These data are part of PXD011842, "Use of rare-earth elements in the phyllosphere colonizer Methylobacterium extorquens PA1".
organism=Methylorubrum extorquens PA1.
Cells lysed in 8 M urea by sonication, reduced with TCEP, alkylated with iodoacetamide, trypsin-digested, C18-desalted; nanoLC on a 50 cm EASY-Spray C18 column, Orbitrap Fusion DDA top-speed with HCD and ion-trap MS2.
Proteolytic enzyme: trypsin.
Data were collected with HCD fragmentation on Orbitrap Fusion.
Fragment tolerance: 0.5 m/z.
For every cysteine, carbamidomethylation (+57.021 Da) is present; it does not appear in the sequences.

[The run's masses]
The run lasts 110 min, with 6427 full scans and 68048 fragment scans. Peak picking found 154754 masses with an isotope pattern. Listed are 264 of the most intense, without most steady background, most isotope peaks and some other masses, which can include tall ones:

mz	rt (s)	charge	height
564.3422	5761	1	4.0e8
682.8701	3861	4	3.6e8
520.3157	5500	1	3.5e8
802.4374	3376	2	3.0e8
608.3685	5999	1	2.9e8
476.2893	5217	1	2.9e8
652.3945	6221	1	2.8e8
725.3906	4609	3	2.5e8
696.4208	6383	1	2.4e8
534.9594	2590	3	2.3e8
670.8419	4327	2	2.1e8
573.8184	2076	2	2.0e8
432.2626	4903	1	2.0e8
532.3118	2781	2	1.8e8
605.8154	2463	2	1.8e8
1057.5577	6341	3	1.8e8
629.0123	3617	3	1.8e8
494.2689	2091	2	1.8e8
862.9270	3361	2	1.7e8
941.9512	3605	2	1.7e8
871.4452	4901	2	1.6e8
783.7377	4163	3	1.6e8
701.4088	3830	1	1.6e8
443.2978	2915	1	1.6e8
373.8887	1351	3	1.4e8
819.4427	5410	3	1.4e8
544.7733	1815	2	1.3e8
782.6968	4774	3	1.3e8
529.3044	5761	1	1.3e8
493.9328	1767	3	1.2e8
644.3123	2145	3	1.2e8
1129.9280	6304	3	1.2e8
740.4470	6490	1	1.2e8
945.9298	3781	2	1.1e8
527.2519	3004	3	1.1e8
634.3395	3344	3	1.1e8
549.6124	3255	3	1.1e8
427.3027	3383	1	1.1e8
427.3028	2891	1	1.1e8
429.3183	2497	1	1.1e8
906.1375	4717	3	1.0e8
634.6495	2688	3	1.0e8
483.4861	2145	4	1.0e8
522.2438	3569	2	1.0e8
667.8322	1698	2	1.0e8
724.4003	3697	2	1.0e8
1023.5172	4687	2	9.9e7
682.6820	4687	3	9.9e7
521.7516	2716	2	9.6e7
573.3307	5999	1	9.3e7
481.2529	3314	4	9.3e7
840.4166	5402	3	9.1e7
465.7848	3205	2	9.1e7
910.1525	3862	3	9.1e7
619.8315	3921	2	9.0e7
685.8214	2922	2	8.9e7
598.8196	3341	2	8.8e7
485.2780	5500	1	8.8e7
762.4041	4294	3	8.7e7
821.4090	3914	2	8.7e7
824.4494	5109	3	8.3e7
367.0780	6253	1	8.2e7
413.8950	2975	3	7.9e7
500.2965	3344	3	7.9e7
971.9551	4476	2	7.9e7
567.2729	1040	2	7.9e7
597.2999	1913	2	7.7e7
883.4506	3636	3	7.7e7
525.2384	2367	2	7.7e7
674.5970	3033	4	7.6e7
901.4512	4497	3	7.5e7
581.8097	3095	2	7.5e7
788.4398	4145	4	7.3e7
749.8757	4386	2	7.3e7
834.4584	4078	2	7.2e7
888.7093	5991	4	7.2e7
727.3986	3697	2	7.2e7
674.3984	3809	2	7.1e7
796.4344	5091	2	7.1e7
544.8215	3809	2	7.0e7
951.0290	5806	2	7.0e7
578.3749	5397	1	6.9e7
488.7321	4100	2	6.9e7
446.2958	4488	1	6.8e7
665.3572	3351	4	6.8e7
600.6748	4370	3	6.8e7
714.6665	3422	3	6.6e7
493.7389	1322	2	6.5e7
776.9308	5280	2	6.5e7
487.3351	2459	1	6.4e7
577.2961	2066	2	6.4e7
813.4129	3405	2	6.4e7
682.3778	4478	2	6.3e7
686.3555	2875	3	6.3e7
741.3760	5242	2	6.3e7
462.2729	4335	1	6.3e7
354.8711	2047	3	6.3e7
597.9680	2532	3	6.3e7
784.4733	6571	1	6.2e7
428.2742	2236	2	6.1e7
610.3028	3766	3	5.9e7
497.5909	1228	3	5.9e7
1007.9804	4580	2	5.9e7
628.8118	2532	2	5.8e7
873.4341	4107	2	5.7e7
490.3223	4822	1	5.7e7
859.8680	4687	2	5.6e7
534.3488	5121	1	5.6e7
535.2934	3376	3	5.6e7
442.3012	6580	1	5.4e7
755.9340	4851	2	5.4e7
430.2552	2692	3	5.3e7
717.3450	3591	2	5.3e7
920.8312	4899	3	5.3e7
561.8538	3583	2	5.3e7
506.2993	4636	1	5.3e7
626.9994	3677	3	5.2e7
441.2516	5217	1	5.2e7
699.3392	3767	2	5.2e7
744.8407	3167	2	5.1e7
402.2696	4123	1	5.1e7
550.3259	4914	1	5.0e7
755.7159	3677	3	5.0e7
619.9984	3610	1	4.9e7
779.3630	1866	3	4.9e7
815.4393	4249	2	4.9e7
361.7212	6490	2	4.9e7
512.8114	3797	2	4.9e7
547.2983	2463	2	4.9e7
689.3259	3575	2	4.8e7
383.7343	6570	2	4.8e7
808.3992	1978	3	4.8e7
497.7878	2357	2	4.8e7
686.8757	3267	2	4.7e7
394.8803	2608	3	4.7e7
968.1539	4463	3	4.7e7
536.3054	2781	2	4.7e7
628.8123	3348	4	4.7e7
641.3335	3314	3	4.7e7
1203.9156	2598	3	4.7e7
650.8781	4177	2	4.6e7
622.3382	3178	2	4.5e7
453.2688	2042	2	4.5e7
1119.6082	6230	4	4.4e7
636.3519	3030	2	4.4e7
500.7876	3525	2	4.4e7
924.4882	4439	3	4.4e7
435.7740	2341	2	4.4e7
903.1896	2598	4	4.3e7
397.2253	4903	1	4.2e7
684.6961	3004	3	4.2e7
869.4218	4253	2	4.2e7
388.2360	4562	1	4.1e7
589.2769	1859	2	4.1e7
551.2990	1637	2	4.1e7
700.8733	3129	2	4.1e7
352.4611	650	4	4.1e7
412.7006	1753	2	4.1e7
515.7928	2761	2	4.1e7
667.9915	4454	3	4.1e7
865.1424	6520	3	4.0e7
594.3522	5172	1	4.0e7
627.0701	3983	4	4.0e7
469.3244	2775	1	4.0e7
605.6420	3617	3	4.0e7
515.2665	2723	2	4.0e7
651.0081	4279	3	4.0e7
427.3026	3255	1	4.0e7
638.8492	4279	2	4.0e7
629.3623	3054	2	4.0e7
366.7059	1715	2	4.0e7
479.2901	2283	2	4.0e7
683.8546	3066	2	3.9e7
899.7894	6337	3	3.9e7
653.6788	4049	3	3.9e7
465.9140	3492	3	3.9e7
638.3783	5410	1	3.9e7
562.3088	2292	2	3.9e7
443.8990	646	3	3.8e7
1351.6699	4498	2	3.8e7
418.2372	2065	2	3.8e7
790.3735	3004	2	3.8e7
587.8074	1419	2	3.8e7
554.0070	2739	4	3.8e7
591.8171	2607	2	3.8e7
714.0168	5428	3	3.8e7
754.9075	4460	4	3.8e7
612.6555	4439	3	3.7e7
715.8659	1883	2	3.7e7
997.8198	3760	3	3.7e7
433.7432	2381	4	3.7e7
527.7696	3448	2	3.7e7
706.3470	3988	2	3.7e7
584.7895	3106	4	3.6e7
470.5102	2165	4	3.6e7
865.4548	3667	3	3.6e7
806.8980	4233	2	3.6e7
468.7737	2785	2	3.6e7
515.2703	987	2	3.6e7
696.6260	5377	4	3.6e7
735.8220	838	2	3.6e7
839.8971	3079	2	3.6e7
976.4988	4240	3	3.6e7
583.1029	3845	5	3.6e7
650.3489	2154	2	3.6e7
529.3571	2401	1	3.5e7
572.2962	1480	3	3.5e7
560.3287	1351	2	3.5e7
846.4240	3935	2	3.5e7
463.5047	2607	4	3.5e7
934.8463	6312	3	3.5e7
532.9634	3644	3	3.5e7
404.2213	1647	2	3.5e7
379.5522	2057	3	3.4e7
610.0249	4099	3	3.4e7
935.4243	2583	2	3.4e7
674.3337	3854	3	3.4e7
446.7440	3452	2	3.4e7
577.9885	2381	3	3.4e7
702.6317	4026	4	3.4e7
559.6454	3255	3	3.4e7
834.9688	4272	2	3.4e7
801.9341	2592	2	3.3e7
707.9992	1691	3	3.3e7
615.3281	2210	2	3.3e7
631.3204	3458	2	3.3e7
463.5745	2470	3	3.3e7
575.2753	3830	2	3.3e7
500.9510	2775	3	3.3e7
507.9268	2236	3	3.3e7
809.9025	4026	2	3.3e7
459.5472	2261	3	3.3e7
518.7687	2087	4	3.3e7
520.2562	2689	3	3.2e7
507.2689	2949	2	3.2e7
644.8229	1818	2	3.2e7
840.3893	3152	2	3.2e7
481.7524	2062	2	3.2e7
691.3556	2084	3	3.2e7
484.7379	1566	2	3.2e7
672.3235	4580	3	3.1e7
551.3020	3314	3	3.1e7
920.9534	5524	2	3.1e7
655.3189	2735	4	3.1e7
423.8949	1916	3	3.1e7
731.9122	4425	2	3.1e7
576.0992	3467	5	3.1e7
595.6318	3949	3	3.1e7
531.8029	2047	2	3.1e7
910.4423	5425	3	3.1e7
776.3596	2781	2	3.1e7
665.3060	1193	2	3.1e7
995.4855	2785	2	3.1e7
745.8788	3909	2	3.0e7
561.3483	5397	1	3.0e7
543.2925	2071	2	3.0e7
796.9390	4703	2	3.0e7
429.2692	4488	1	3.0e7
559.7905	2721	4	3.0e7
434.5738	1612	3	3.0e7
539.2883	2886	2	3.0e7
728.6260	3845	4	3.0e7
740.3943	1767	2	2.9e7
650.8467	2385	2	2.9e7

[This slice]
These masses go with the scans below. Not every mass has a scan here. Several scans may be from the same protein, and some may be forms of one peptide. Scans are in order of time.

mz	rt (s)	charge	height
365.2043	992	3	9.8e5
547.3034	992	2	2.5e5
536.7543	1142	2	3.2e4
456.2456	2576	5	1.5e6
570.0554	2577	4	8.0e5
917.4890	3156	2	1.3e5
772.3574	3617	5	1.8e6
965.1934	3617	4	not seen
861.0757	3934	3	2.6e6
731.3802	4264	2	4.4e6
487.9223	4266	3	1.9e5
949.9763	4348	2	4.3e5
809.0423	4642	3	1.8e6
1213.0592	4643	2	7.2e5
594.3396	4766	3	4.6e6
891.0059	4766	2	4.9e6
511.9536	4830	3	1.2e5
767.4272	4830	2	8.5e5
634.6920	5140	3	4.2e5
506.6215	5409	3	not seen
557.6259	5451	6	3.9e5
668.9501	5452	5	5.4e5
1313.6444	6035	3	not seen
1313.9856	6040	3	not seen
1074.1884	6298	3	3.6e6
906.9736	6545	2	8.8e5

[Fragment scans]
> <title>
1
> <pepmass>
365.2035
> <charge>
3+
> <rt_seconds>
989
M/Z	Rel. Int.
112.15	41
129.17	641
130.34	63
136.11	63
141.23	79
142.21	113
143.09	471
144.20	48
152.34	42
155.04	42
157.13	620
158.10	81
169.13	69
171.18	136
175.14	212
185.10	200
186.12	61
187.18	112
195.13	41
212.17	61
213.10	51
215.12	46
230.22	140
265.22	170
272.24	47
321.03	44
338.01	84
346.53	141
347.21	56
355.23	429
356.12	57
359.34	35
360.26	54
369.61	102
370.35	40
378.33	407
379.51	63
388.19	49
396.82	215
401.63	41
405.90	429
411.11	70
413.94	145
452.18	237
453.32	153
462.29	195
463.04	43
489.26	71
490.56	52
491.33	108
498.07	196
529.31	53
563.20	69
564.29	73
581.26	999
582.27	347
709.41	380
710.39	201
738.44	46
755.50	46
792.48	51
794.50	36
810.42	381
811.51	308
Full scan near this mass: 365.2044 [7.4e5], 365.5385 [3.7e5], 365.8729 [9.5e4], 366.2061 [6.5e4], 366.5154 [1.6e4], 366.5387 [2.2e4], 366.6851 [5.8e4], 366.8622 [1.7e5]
Ions assigned:
581.26 y4
157.13 y1-H2O
143.09 a2
405.90 y6^2
355.23 y5^2
810.42 y6
709.41 y5
582.27 y4 M+1
452.18 y3
396.82 y6-H2O^2
175.14 y1
710.39 y5 M+1
498.07 y8^2
462.29 y7^2
171.18 b2
564.29 y4-NH3
136.11 Imm-Y
738.44 b7-H2O
Sequence: VALTKENYR
Chance of being right: 0.99
From: Homospermidine synthase (BK022_15140, A0A1S1P7Z3, Methylorubrum extorquens)

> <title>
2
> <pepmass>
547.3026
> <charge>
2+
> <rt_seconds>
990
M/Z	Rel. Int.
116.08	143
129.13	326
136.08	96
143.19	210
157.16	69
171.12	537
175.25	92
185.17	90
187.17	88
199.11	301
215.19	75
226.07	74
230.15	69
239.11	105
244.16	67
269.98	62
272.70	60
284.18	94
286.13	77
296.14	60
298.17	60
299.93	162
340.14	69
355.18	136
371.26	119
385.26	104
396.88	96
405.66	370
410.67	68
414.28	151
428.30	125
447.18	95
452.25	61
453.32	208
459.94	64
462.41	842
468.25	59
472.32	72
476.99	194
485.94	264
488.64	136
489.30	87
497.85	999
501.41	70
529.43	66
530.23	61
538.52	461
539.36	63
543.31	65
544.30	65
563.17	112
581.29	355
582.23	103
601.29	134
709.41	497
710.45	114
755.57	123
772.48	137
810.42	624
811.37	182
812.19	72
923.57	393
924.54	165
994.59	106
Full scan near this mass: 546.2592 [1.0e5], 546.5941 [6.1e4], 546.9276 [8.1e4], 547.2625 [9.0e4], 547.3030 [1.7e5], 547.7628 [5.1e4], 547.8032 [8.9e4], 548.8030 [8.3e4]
Same neutral mass as scan 1, at another charge and at about the same time. Recurring here: scan 1's y3, y4, y5, y5^2, y6, y6^2, y7^2 and y8^2.
Ions assigned:
497.85 y8^2
462.41 y7^2
810.42 y6
171.12 b2
709.41 y5
538.52 parent-H2O^2
923.57 y7
405.66 y6^2
581.29 y4
143.19 a2
811.37 y6 M+1
924.54 y7 M+1
355.18 y5^2
710.45 y5 M+1
994.59 y8
385.26 b4
582.23 y4 M+1
396.88 y6-H2O^2
136.08 Imm-Y
284.18 b3
175.25 y1
157.16 y1-H2O
452.25 y3
Sequence: VALTKENYR
Chance of being right: 0.99
From: Homospermidine synthase (BK022_15140, A0A1S1P7Z3, Methylorubrum extorquens)

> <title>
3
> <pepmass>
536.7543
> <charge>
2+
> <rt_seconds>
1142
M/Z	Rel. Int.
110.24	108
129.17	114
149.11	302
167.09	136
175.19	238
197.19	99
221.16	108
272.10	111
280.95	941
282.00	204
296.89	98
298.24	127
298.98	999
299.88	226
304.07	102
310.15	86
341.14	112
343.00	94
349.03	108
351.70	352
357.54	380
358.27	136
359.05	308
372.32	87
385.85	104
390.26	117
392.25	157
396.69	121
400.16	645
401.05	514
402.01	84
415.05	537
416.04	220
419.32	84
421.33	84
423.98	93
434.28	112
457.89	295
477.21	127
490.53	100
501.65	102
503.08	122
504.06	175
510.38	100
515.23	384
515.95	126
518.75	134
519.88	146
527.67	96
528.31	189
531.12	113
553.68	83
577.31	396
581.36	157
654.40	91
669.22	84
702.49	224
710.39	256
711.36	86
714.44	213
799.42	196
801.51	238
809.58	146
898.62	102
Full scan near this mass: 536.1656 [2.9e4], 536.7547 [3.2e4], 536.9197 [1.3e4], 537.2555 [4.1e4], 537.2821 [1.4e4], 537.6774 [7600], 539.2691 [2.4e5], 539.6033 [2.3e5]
Ions assigned: no ion series assigned
Sequence: unknown

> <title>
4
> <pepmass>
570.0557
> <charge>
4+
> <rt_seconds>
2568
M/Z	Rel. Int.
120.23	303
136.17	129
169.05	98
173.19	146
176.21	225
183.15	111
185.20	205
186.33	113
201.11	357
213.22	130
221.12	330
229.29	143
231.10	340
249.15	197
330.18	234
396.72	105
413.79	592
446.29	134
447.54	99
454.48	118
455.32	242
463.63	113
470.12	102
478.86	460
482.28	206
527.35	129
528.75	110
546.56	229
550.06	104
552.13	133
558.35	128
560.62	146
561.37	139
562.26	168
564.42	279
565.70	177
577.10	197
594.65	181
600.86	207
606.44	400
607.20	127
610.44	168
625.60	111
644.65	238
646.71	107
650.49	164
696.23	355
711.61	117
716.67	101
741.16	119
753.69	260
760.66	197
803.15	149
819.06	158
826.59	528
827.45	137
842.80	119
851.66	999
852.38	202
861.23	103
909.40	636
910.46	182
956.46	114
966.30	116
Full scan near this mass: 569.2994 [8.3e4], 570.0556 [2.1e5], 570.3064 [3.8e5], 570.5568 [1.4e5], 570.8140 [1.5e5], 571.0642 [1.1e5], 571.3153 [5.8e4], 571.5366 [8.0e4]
Ions assigned:
851.66 y15^2
909.40 y8
606.44 y16^3
696.23 y12^2
231.10 b2-H2O or b4^2
221.12 a2
120.23 Imm-F
753.69 y13^2
330.18 b3-H2O
482.28 y4
577.10 y10^2
249.15 b2
910.46 y8 M+1
565.70 parent-H2O^4
610.44 y5
803.15 y14^2
558.35 b5-H2O
Sequence: FTVIDPVDTHKDLADKHGLR
Chance of being right: 0.99
From: Homospermidine synthase (BK022_15140, A0A1S1P7Z3, Methylorubrum extorquens)

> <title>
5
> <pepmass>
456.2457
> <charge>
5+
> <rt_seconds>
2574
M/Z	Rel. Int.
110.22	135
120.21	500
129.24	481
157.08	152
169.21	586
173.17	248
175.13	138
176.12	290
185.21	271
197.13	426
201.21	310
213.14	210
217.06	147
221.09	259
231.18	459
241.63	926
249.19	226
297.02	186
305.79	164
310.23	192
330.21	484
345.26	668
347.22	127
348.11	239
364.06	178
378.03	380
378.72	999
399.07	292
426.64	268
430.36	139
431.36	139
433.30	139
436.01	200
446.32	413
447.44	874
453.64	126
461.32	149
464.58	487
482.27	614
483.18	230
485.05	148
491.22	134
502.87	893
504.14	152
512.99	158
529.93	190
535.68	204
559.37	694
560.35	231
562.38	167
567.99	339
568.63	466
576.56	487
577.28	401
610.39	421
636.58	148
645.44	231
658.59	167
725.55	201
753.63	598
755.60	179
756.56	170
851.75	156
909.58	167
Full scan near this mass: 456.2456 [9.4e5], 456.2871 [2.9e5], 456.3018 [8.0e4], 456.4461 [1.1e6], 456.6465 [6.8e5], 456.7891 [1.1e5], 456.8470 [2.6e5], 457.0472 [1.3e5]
Same neutral mass as scan 4, at another charge and at about the same time. The peaks in common include that scan's b2, y4, y5, y8, y10^2, y13^2 and y15^2.
Ions assigned:
241.63 y4^2
502.87 y13^3
345.26 y3
482.27 y4
753.63 y13^2
120.21 Imm-F
464.58 y12^3
330.21 b3-H2O
610.39 y5
577.28 y10^2
221.09 a2
173.17 y3^2
348.11 b3
483.18 y4 M+1
249.19 b2
725.55 y6
909.58 y8
305.79 y5^2
851.75 y15^2
157.08 y1-H2O
461.32 b4
433.30 a4
175.13 y1
110.22 Imm-H
Sequence: FTVIDPVDTHKDLADKHGLR
Chance of being right: 0.99
From: Homospermidine synthase (BK022_15140, A0A1S1P7Z3, Methylorubrum extorquens)

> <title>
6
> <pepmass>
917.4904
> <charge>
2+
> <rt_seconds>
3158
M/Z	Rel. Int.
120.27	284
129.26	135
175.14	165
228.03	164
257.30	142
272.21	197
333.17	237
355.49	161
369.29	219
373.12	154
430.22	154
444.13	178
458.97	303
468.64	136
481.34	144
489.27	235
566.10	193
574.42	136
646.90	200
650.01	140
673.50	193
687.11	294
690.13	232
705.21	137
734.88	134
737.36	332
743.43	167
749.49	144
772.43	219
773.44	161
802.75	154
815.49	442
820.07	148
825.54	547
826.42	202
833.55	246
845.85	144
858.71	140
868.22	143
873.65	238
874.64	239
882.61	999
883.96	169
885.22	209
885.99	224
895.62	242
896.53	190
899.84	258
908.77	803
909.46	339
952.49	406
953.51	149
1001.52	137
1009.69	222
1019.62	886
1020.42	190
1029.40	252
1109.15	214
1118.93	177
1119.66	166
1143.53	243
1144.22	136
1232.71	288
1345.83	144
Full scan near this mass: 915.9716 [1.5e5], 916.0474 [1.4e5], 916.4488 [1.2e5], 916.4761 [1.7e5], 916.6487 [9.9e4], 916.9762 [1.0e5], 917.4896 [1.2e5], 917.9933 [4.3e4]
Ions assigned:
882.61 y9
1019.62 y10
908.77 parent-H2O^2
825.54 y8
815.49 b8
952.49 b9
909.46 parent-NH3^2
737.36 y14^2
1232.71 y12
333.17 a4
489.27 b5
1009.69 b10
826.42 y8 M+1
272.21 y2
673.50 y13^2
1020.42 y10 M+1
175.14 y1
430.22 y4
953.51 b9 M+1
1345.83 y13
574.42 a6
Sequence: FGGVQLNVHGPGQIGTPR
Chance of being right: 0.99
From: VOC family virulence protein (BK022_05110, A0A1S1P3E5, Methylorubrum extorquens)

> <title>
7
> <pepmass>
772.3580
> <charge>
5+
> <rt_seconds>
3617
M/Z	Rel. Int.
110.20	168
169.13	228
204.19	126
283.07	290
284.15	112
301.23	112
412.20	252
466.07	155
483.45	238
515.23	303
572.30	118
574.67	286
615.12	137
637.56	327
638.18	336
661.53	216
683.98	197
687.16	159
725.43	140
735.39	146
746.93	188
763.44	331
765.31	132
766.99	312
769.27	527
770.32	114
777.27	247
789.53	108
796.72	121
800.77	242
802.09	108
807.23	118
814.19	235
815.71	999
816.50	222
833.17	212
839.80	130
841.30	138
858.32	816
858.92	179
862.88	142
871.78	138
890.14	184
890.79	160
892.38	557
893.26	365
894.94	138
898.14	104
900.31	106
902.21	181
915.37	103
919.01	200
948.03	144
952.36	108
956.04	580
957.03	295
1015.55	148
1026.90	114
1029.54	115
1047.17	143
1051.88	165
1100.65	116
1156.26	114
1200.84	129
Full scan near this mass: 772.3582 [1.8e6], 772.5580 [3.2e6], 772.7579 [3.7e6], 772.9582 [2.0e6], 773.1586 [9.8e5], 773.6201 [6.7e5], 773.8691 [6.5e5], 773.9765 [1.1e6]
Ions assigned:
815.71 y22^3
892.38 y8
893.26 y8 M+1
763.44 y7 or b7
637.56 y18^3
515.23 y9^2
283.07 b3-H2O
412.20 b4-H2O
169.13 b2-H2O
110.20 Imm-H
735.39 a7
204.19 y2
1029.54 y9
301.23 b3
789.53 b13^2
Sequence: EGNEAVYRPTCHYAYHPANDAVLSLHEMWGNAGK
Chance of being right: 0.90
From: Homospermidine synthase (BK022_15140, A0A1S1P7Z3, Methylorubrum extorquens)

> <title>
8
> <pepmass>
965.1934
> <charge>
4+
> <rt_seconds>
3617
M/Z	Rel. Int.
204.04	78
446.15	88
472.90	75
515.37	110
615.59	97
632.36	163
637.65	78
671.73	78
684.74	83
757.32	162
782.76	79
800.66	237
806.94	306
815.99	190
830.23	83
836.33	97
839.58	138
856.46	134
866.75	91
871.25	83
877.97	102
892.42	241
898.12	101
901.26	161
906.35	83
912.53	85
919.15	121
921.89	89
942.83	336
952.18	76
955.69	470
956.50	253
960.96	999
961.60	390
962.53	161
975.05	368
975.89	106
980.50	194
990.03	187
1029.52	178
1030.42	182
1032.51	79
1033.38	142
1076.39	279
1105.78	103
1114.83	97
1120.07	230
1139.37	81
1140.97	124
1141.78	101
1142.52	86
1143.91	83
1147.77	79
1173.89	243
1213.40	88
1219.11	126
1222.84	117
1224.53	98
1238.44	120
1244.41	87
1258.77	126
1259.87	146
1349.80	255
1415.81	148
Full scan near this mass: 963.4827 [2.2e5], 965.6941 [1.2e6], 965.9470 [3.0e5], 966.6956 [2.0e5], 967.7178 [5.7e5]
Same neutral mass as scan 7, at another charge and at about the same time. Recurring here: that scan's y2, y8, y9, y9^2 and y18^3.
Ions assigned:
960.96 parent-H2O^4
955.69 y18^2
975.05 b16^2
1076.39 b28^3
1349.80 b24-H2O^2
1173.89 b20^2
892.42 y8
1120.07 y29^3
1029.52 y9
632.36 y6
839.58 b22^3
1258.77 b22^2
1140.97 y21^2
1222.84 y22^2
515.37 y9^2
1105.78 y20^2
615.59 y11^2
446.15 y5
1142.52 y10
906.35 b24^3 or b15^2
1143.91 y30^3
782.76 b20^3
204.04 y2
637.65 y18^3
671.73 y12^2
Sequence: EGNEAVYRPTCHYAYHPANDAVLSLHEMWGNAGK
Chance of being right: 0.99
From: Homospermidine synthase (BK022_15140, A0A1S1P7Z3, Methylorubrum extorquens)

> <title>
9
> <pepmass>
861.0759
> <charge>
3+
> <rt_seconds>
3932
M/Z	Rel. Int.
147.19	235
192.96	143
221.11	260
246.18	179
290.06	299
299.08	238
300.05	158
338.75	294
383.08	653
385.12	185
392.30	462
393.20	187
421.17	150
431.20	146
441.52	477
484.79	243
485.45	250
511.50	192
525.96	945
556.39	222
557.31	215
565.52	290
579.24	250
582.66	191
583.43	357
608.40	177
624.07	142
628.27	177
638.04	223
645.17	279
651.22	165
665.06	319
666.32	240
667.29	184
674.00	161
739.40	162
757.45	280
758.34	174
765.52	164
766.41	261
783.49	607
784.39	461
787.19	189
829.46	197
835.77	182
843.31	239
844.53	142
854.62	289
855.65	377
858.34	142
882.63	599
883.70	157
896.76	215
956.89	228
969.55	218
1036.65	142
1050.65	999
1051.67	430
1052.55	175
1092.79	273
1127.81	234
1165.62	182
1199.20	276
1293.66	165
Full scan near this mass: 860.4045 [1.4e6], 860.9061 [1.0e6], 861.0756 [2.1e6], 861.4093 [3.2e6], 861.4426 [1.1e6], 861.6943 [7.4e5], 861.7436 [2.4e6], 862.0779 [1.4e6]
Ions assigned:
1050.65 y9
525.96 y9^2
783.49 b9
882.63 b10
392.30 b9^2
1051.67 y9 M+1
665.06 b14-H2O^2
565.52 b12^2
757.45 b16-H2O^2
766.41 b16^2 or b9-NH3
485.45 b11^2
579.24 y4
666.32 y5
843.31 b18^2
299.08 b3
147.19 y1
556.39 b12-H2O^2
969.55 b11
896.76 y7
246.18 y2
765.52 y6
674.00 b14^2
883.70 b10 M+1
1036.65 y19^2
Sequence: RAAPGGTTAVSCCGANPGMVSWFVK
Chance of being right: 0.99
From: Homospermidine synthase (BK022_15140, A0A1S1P7Z3, Methylorubrum extorquens)

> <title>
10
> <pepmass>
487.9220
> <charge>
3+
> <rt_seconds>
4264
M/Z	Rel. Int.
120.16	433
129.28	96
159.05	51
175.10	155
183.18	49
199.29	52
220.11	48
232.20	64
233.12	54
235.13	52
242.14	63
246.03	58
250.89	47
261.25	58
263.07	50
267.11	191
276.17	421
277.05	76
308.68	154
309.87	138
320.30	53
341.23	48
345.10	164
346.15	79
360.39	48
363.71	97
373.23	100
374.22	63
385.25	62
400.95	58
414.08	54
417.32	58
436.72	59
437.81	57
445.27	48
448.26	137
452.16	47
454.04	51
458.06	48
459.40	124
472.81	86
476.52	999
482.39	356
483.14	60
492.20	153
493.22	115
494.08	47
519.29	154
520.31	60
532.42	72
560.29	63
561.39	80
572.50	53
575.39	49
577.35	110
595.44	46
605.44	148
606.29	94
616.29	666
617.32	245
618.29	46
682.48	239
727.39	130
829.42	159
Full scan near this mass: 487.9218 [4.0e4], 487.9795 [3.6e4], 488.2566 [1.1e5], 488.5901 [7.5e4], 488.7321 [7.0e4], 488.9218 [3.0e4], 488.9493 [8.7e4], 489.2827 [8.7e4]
Ions assigned:
616.29 y6
120.16 Imm-F
276.17 y2
617.32 y6 M+1
345.10 b3
829.42 b7-NH3
175.10 y1
308.68 y6^2
519.29 y5
492.20 b4
605.44 b5
363.71 y7-H2O^2
520.31 y5 M+1
Sequence: CAIFLLQPGADTR
Chance of being right: 0.99
From: Homospermidine synthase (BK022_15140, A0A1S1P7Z3, Methylorubrum extorquens)

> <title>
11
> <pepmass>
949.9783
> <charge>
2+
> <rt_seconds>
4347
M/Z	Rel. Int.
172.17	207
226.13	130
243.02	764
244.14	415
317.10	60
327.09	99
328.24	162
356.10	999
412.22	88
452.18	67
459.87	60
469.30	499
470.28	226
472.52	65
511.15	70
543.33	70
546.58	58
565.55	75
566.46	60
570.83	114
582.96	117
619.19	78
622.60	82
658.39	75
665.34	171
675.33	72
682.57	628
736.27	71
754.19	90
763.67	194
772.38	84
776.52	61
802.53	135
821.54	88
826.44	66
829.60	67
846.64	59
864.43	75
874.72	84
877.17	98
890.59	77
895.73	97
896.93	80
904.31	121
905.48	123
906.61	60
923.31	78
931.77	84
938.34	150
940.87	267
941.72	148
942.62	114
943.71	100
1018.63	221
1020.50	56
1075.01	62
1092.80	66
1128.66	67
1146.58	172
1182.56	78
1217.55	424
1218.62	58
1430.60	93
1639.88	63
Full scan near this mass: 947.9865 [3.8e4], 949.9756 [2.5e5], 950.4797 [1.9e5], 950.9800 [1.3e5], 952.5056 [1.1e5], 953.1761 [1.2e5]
Ions assigned:
356.10 b3
243.02 b2
682.57 b6
469.30 b4
1217.55 y12
940.87 parent-H2O^2
1018.63 y10
172.17 b1
763.67 y15-H2O^2
1146.58 y11
665.34 b6-NH3
328.24 a3
802.53 y8
226.13 b2-NH3 or y2-H2O
1430.60 y14
772.38 y15^2
658.39 y6
736.27 b7-NH3
1128.66 y11-H2O
1639.88 y16-NH3
1218.62 y12 M+1
Sequence: (+43.01)-QALLNVAQDTGSSTPEPK
Chance of being right: 0.90
From: Homospermidine synthase (BK022_15140, A0A1S1P7Z3, Methylorubrum extorquens)

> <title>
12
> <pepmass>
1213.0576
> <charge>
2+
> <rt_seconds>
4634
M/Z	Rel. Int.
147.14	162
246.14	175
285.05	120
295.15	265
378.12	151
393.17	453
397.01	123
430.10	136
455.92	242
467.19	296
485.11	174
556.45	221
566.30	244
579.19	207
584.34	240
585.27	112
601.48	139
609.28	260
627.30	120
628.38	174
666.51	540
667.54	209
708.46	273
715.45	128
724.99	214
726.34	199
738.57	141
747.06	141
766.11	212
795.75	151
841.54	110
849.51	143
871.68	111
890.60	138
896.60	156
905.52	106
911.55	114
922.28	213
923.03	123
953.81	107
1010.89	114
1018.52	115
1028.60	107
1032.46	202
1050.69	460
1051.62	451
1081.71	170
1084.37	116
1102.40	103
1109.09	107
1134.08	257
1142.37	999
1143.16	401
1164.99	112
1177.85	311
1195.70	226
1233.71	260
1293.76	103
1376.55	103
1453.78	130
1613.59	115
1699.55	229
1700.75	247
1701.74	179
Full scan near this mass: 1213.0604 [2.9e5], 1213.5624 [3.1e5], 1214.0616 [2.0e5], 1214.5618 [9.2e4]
Against scan 9, the neutral mass is about 156.11 Da lighter. Shared peaks include that scan's y1, y2, y4, y5, y7 and y9. Moved by the same mass: that scan's b9 to 627.30 (b8 here), b10 to 726.34 (b9 here).
Ions assigned:
1142.37 y22^2
666.51 y5
1050.69 y9
393.17 y3
1177.85 y23^2
708.46 b9-H2O
609.28 b8-H2O
1699.55 y15
556.45 b7
667.54 y5 M+1
579.19 y4
726.34 b9
246.14 y2
147.14 y1
896.60 y7
627.30 b8
Sequence: AAPGGTTAVSCCGANPGMVSWFVK
Chance of being right: 0.99
From: Homospermidine synthase (BK022_15140, A0A1S1P7Z3, Methylorubrum extorquens)

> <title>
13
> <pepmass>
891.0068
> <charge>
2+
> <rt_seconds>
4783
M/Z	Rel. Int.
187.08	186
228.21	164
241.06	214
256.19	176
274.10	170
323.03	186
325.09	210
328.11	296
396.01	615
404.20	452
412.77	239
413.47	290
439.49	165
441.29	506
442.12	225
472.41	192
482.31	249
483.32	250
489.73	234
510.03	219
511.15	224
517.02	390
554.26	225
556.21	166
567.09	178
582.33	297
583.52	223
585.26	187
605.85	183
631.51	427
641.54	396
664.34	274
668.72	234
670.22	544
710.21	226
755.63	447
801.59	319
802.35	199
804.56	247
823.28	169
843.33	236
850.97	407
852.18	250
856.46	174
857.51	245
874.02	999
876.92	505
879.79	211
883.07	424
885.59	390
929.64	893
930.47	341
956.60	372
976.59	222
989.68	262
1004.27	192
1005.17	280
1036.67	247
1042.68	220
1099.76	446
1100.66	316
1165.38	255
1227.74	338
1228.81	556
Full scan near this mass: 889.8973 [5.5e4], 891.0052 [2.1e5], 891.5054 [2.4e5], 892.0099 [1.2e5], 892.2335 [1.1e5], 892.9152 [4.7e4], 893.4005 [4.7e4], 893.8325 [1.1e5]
Ions assigned:
929.64 y11
441.29 b6
404.20 y4
1099.76 y13
631.51 y7
930.47 y11 M+1
1227.74 y15
801.59 y9
1100.66 y13 M+1
413.47 a6
664.34 b9-H2O
554.26 b7
1042.68 y12
Sequence: ALGGAALGAGLGAAVGGLATGR
Chance of being right: 0.90
From: Glycine zipper domain-containing protein (KEC54_04725, A0AAX3WHR9, Methylorubrum extorquens)

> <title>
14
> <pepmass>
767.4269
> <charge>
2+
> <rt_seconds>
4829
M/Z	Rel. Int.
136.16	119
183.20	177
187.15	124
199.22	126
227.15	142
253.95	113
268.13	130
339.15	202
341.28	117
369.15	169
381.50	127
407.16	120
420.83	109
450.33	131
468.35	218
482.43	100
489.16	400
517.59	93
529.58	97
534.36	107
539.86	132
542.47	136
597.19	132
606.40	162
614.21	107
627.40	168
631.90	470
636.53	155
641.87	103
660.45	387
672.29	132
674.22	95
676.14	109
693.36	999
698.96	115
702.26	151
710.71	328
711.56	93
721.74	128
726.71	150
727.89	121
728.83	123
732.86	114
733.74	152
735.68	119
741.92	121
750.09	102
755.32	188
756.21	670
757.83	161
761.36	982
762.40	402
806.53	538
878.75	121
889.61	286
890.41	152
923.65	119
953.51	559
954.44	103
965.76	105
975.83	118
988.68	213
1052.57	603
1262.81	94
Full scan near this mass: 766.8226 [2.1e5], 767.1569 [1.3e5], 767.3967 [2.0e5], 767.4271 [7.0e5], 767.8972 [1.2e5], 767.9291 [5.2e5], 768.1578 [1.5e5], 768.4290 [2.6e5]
Ions assigned:
693.36 y7
1052.57 y10
953.51 y9
806.53 y8
631.90 y12^2
489.16 y5
660.45 y13^2
710.71 y14^2
369.15 b4
636.53 y6
187.15 a2
341.28 a4
954.44 y9 M+1
482.43 b5
1262.81 y12
Sequence: ITGPIVM(+15.99)IGFGSIGR
Chance of being right: 0.99
From: Homospermidine synthase (BK022_15140, A0A1S1P7Z3, Methylorubrum extorquens)

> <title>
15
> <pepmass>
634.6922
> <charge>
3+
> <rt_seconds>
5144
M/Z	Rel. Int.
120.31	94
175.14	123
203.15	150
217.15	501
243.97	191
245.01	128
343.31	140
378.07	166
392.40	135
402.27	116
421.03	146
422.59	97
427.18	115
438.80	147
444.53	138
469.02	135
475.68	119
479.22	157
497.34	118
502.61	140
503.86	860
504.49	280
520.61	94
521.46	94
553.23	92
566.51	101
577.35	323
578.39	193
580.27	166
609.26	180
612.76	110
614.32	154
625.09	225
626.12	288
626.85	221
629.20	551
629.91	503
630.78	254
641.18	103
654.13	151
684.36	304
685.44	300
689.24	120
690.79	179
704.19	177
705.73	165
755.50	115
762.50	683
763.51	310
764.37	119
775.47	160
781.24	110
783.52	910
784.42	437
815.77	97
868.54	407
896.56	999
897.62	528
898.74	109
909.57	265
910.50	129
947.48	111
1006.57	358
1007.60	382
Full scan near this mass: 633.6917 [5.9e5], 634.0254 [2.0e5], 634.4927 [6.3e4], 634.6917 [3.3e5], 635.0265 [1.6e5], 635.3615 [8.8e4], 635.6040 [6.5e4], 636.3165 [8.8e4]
Ions assigned:
896.56 b8
783.52 b7
503.86 y9^2
762.50 y7
897.62 b8 M+1
784.42 b7 M+1
1006.57 y9
577.35 y5
763.51 y7 M+1
684.36 b6
909.57 y8
392.40 b7^2
910.50 y8 M+1
175.14 y1
497.34 b9^2
755.50 a7
Sequence: DVLRAEVIPFGQGVVFR
Chance of being right: 0.99
From: VOC family virulence protein (BK022_05110, A0A1S1P3E5, Methylorubrum extorquens)

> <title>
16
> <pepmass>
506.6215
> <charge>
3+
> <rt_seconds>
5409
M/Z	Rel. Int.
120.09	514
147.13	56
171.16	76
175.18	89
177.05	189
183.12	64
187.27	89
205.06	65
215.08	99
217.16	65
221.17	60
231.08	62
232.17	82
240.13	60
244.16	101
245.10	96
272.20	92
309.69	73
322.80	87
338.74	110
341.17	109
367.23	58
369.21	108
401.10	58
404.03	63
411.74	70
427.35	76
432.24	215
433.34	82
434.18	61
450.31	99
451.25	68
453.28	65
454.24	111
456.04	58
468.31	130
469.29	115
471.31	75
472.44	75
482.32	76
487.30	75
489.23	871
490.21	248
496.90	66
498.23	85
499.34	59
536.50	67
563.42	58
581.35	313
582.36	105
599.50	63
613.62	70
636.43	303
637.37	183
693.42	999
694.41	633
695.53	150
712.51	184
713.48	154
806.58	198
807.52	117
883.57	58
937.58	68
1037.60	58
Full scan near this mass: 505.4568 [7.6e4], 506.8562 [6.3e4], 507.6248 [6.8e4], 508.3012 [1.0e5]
Against scan 14, this peptide measures about 16.00 Da lighter. The peaks in common include scan 14's b4, b5, y5, y6, y7 and y8. Shifted by that mass: that scan's y9 to 937.58.
Ions assigned:
693.42 y7
489.23 y5
120.09 Imm-F
581.35 b6
636.43 y6
490.21 y5 M+1
432.24 y4
806.58 y8
712.51 b7
807.52 y8 M+1
454.24 a5
341.17 a4
369.21 b4
582.36 b6 M+1
244.16 a3
215.08 b2 or y2-NH3
272.20 b3
175.18 y1
187.27 a2
232.17 y2
433.34 y4 M+1
482.32 b5
471.31 y5-H2O
937.58 y9
563.42 b6-H2O
Sequence: ITGPIVMIGFGSIGR
Chance of being right: 0.99
From: Homospermidine synthase (BK022_15140, A0A1S1P7Z3, Methylorubrum extorquens)

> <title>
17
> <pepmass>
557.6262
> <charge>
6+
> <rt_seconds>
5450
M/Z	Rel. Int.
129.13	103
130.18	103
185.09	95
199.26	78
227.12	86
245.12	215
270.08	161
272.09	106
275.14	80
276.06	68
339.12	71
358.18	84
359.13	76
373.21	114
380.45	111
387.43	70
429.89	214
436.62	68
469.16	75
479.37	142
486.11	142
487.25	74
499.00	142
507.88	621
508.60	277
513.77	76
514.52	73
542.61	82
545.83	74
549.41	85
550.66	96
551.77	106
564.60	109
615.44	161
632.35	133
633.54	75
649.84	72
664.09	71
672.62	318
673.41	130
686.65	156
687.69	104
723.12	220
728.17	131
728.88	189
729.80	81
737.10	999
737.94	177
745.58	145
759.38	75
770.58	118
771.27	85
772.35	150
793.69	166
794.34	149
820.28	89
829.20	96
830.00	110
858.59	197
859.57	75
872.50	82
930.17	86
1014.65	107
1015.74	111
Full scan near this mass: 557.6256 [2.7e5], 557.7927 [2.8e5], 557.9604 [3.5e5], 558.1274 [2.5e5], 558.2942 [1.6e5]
Ions assigned:
737.10 b12^2
507.88 y9^2
672.62 b11^2
429.89 y7^2
858.59 y7
793.69 b13^2
615.44 b10^2 or y5-NH3
686.65 y12^2
745.58 y6
479.37 y8^2
632.35 y5
380.45 b6^2
564.60 y10^2
1014.65 y9
129.13 y1-H2O
829.20 y15^2
872.50 b7
275.14 y2
759.38 b6
859.57 y7 M+1
469.16 y4
339.12 b3-H2O
Sequence: VQEHQHILDENEIVDGIDELGVLLYGHKK
Chance of being right: 0.99
From: Homospermidine synthase (BK022_15140, A0A1S1P7Z3, Methylorubrum extorquens)

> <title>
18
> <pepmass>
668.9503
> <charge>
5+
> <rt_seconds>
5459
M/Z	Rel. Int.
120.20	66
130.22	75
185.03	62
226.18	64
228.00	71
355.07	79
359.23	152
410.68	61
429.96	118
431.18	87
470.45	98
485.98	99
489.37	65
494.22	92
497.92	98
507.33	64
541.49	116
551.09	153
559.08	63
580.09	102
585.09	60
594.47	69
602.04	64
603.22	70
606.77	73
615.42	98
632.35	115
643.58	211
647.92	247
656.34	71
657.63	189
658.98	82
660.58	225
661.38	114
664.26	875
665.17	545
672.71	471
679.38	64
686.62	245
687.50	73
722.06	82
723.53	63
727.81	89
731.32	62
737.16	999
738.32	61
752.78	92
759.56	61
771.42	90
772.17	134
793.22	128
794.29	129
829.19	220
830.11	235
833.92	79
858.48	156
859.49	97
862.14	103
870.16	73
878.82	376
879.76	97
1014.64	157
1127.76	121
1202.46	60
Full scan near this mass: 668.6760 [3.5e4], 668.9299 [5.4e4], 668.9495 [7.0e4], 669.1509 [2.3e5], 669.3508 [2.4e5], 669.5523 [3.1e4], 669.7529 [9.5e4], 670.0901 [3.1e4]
The same neutral mass as scan 17, in a different charge state and at about the same time. The peaks in common include scan 17's b11^2, b12^2, y5, y7, y7^2, y9, y12^2 and y15^2.
Ions assigned:
737.16 b12^2
672.71 b11^2
878.82 y16^2
686.62 y12^2
829.19 y15^2
657.63 b17^3
1014.64 y9
858.48 y7
551.09 b9^2
1127.76 y10
429.96 y7^2
632.35 y5
615.42 b10^2 or y5-NH3
859.49 y7 M+1
494.22 b4
771.42 y14^2
833.92 b14-H2O^2
130.22 y1-NH3
228.00 b2
731.32 a6
759.56 b6
Sequence: VQEHQHILDENEIVDGIDELGVLLYGHKK
Chance of being right: 0.99
From: Homospermidine synthase (BK022_15140, A0A1S1P7Z3, Methylorubrum extorquens)

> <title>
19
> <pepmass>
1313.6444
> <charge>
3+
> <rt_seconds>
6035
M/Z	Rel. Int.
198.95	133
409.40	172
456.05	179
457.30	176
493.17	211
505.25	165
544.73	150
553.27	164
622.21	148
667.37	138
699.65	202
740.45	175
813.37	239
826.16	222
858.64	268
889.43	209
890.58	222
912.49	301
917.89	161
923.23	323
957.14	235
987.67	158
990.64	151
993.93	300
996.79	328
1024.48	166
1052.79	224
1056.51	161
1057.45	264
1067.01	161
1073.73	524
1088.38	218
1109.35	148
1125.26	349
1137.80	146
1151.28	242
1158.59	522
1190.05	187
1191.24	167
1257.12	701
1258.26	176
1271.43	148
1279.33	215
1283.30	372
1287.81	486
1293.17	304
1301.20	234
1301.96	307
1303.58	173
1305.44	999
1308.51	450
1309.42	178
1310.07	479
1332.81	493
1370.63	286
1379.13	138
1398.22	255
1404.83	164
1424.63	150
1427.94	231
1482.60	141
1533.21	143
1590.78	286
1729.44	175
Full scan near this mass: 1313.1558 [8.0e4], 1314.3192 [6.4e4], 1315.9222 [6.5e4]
Ions assigned:
1332.81 y22^2
1057.45 b10-H2O
957.14 y16^2
826.16 y14^2
505.25 y4-NH3 or y8^2
1533.21 y26^2
1482.60 y25^2
Sequence: ELGALYIDTVAEPWTGFYFDKDLSQADRTNYALR
Chance of being right: 0.60
From: Homospermidine synthase (BK022_15140, A0A1S1P7Z3, Methylorubrum extorquens), if the peptide is right

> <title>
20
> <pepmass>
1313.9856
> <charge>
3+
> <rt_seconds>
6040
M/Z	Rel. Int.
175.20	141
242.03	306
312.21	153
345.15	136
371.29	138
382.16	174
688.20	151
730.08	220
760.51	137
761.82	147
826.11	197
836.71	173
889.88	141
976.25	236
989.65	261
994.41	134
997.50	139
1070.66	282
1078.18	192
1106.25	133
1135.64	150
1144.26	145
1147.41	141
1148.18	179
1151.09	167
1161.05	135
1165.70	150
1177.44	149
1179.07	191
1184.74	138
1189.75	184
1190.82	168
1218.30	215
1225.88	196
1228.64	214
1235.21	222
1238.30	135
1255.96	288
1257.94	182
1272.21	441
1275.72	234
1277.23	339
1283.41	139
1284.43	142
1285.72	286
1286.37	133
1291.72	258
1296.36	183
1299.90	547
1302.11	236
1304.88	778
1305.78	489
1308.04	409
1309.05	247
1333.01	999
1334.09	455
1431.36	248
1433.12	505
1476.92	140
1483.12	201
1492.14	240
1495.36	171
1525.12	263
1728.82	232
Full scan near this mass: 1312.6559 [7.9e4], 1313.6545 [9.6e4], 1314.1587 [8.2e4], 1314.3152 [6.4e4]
Ions assigned:
1333.01 y22^2
1433.12 y24^2
1308.04 parent-H2O^3
1255.96 b33^3
1275.72 b12
1728.82 y29^2
1218.30 b32^3
826.11 y14^2
761.82 y13^2
1284.43 y21^2
175.20 y1
371.29 b4
760.51 b7
Sequence: ELGALYIDTVAEPWTGFYFDKDLSQADRTNYALR at M+1
Chance of being right: 0.70
From: Homospermidine synthase (BK022_15140, A0A1S1P7Z3, Methylorubrum extorquens), if the peptide is right

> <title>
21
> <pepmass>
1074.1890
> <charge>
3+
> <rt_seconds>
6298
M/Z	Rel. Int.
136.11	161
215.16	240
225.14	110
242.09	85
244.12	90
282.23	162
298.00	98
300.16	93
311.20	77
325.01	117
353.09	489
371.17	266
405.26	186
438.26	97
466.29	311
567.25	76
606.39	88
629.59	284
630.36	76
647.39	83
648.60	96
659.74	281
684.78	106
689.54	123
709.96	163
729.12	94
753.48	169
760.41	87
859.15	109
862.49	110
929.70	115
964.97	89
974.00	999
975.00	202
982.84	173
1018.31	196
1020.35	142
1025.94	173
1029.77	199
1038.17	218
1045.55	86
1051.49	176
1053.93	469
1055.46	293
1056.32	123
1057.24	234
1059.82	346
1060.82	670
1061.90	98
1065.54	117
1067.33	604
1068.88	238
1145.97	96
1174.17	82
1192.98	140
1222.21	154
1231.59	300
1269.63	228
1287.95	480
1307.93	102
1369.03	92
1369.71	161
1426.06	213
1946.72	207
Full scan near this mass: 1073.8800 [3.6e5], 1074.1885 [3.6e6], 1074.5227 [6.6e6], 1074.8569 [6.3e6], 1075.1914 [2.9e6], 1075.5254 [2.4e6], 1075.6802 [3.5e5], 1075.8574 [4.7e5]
Ions assigned:
353.09 b4-H2O
1287.95 y22^2
466.29 b5-H2O
371.17 b4
215.16 a2
1038.17 y17^2
1426.06 y24^2
282.23 b3-H2O
136.11 Imm-Y
1222.21 y21-H2O^2
689.54 y6
225.14 b2-H2O
859.15 b16^2
438.26 b8^2
300.16 b3
1369.03 y23^2
760.41 b7
647.39 b6
Sequence: ELGALYIDTVAEPWTGFYFDKDLSQADR
Chance of being right: 0.90
From: Homospermidine synthase (BK022_15140, A0A1S1P7Z3, Methylorubrum extorquens)

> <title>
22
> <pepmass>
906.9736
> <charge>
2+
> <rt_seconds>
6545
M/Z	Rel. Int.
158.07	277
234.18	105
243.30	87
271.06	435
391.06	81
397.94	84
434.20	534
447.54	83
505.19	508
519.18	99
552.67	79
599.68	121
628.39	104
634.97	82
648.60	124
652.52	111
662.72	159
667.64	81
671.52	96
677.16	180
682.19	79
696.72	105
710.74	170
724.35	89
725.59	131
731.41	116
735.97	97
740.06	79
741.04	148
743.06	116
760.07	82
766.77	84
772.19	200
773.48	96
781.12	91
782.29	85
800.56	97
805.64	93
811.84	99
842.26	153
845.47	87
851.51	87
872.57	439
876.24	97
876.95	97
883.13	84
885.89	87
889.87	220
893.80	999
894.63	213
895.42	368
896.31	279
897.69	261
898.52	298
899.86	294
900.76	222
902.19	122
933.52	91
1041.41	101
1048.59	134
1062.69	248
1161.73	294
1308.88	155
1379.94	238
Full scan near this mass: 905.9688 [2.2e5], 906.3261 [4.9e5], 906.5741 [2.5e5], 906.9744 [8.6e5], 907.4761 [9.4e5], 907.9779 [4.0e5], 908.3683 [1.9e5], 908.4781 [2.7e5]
Ions assigned: no ion series assigned
Sequence: no peptide assigned

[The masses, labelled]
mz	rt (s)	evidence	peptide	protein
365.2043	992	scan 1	VALTKENYR	Homospermidine synthase (A0A1S1P7Z3)
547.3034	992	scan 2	VALTKENYR	Homospermidine synthase (A0A1S1P7Z3)
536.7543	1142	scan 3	unlabelled	-
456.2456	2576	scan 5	FTVIDPVDTHKDLADKHGLR	Homospermidine synthase (A0A1S1P7Z3)
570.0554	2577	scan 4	FTVIDPVDTHKDLADKHGLR	Homospermidine synthase (A0A1S1P7Z3)
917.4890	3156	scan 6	FGGVQLNVHGPGQIGTPR	VOC family virulence protein (A0A1S1P3E5)
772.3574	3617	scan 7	EGNEAVYRPTCHYAYHPANDAVLSLHEMWGNAGK	Homospermidine synthase (A0A1S1P7Z3)
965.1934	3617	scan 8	EGNEAVYRPTCHYAYHPANDAVLSLHEMWGNAGK	Homospermidine synthase (A0A1S1P7Z3)
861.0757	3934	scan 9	RAAPGGTTAVSCCGANPGMVSWFVK	Homospermidine synthase (A0A1S1P7Z3)
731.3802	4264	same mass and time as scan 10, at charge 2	CAIFLLQPGADTR	Homospermidine synthase (A0A1S1P7Z3)
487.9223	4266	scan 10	CAIFLLQPGADTR	Homospermidine synthase (A0A1S1P7Z3)
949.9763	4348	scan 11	(+43.01)-QALLNVAQDTGSSTPEPK	Homospermidine synthase (A0A1S1P7Z3)
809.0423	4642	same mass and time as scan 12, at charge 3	AAPGGTTAVSCCGANPGMVSWFVK	Homospermidine synthase (A0A1S1P7Z3)
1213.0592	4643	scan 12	AAPGGTTAVSCCGANPGMVSWFVK	Homospermidine synthase (A0A1S1P7Z3)
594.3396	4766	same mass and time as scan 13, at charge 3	ALGGAALGAGLGAAVGGLATGR	Glycine zipper domain-containing protein (A0AAX3WHR9)
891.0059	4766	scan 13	ALGGAALGAGLGAAVGGLATGR	Glycine zipper domain-containing protein (A0AAX3WHR9)
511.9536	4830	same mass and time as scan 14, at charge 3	ITGPIVM(+15.99)IGFGSIGR	Homospermidine synthase (A0A1S1P7Z3)
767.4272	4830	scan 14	ITGPIVM(+15.99)IGFGSIGR	Homospermidine synthase (A0A1S1P7Z3)
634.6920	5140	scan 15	DVLRAEVIPFGQGVVFR	VOC family virulence protein (A0A1S1P3E5)
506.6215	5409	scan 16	ITGPIVMIGFGSIGR	Homospermidine synthase (A0A1S1P7Z3)
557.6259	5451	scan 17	VQEHQHILDENEIVDGIDELGVLLYGHKK	Homospermidine synthase (A0A1S1P7Z3)
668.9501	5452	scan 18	VQEHQHILDENEIVDGIDELGVLLYGHKK	Homospermidine synthase (A0A1S1P7Z3)
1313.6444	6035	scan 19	ELGALYIDTVAEPWTGFYFDKDLSQADRTNYALR (uncertain)	Homospermidine synthase (A0A1S1P7Z3), if the peptide is right
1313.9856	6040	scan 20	ELGALYIDTVAEPWTGFYFDKDLSQADRTNYALR at M+1 (uncertain)	Homospermidine synthase (A0A1S1P7Z3), if the peptide is right
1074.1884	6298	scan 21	ELGALYIDTVAEPWTGFYFDKDLSQADR	Homospermidine synthase (A0A1S1P7Z3)
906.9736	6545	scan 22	unlabelled	-

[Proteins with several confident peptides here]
- Scans 1, 2, 4, 5, 7, 8, 9, 10, 11, 12, 14, 16, 17, 18 and 21: 10 peptides of Homospermidine synthase (BK022_15140, A0A1S1P7Z3, Methylorubrum extorquens). These scans cover residues 15-29, 46-65, 69-77, 111-138, 152-194, 271-283 and 315-377 of its 482 residues. Scans 19 and 20 may belong here too.
- Scans 6 and 15: 2 peptides of VOC family virulence protein (BK022_05110, A0A1S1P3E5, Methylorubrum extorquens). These scans cover residues 44-78 of its 147 residues.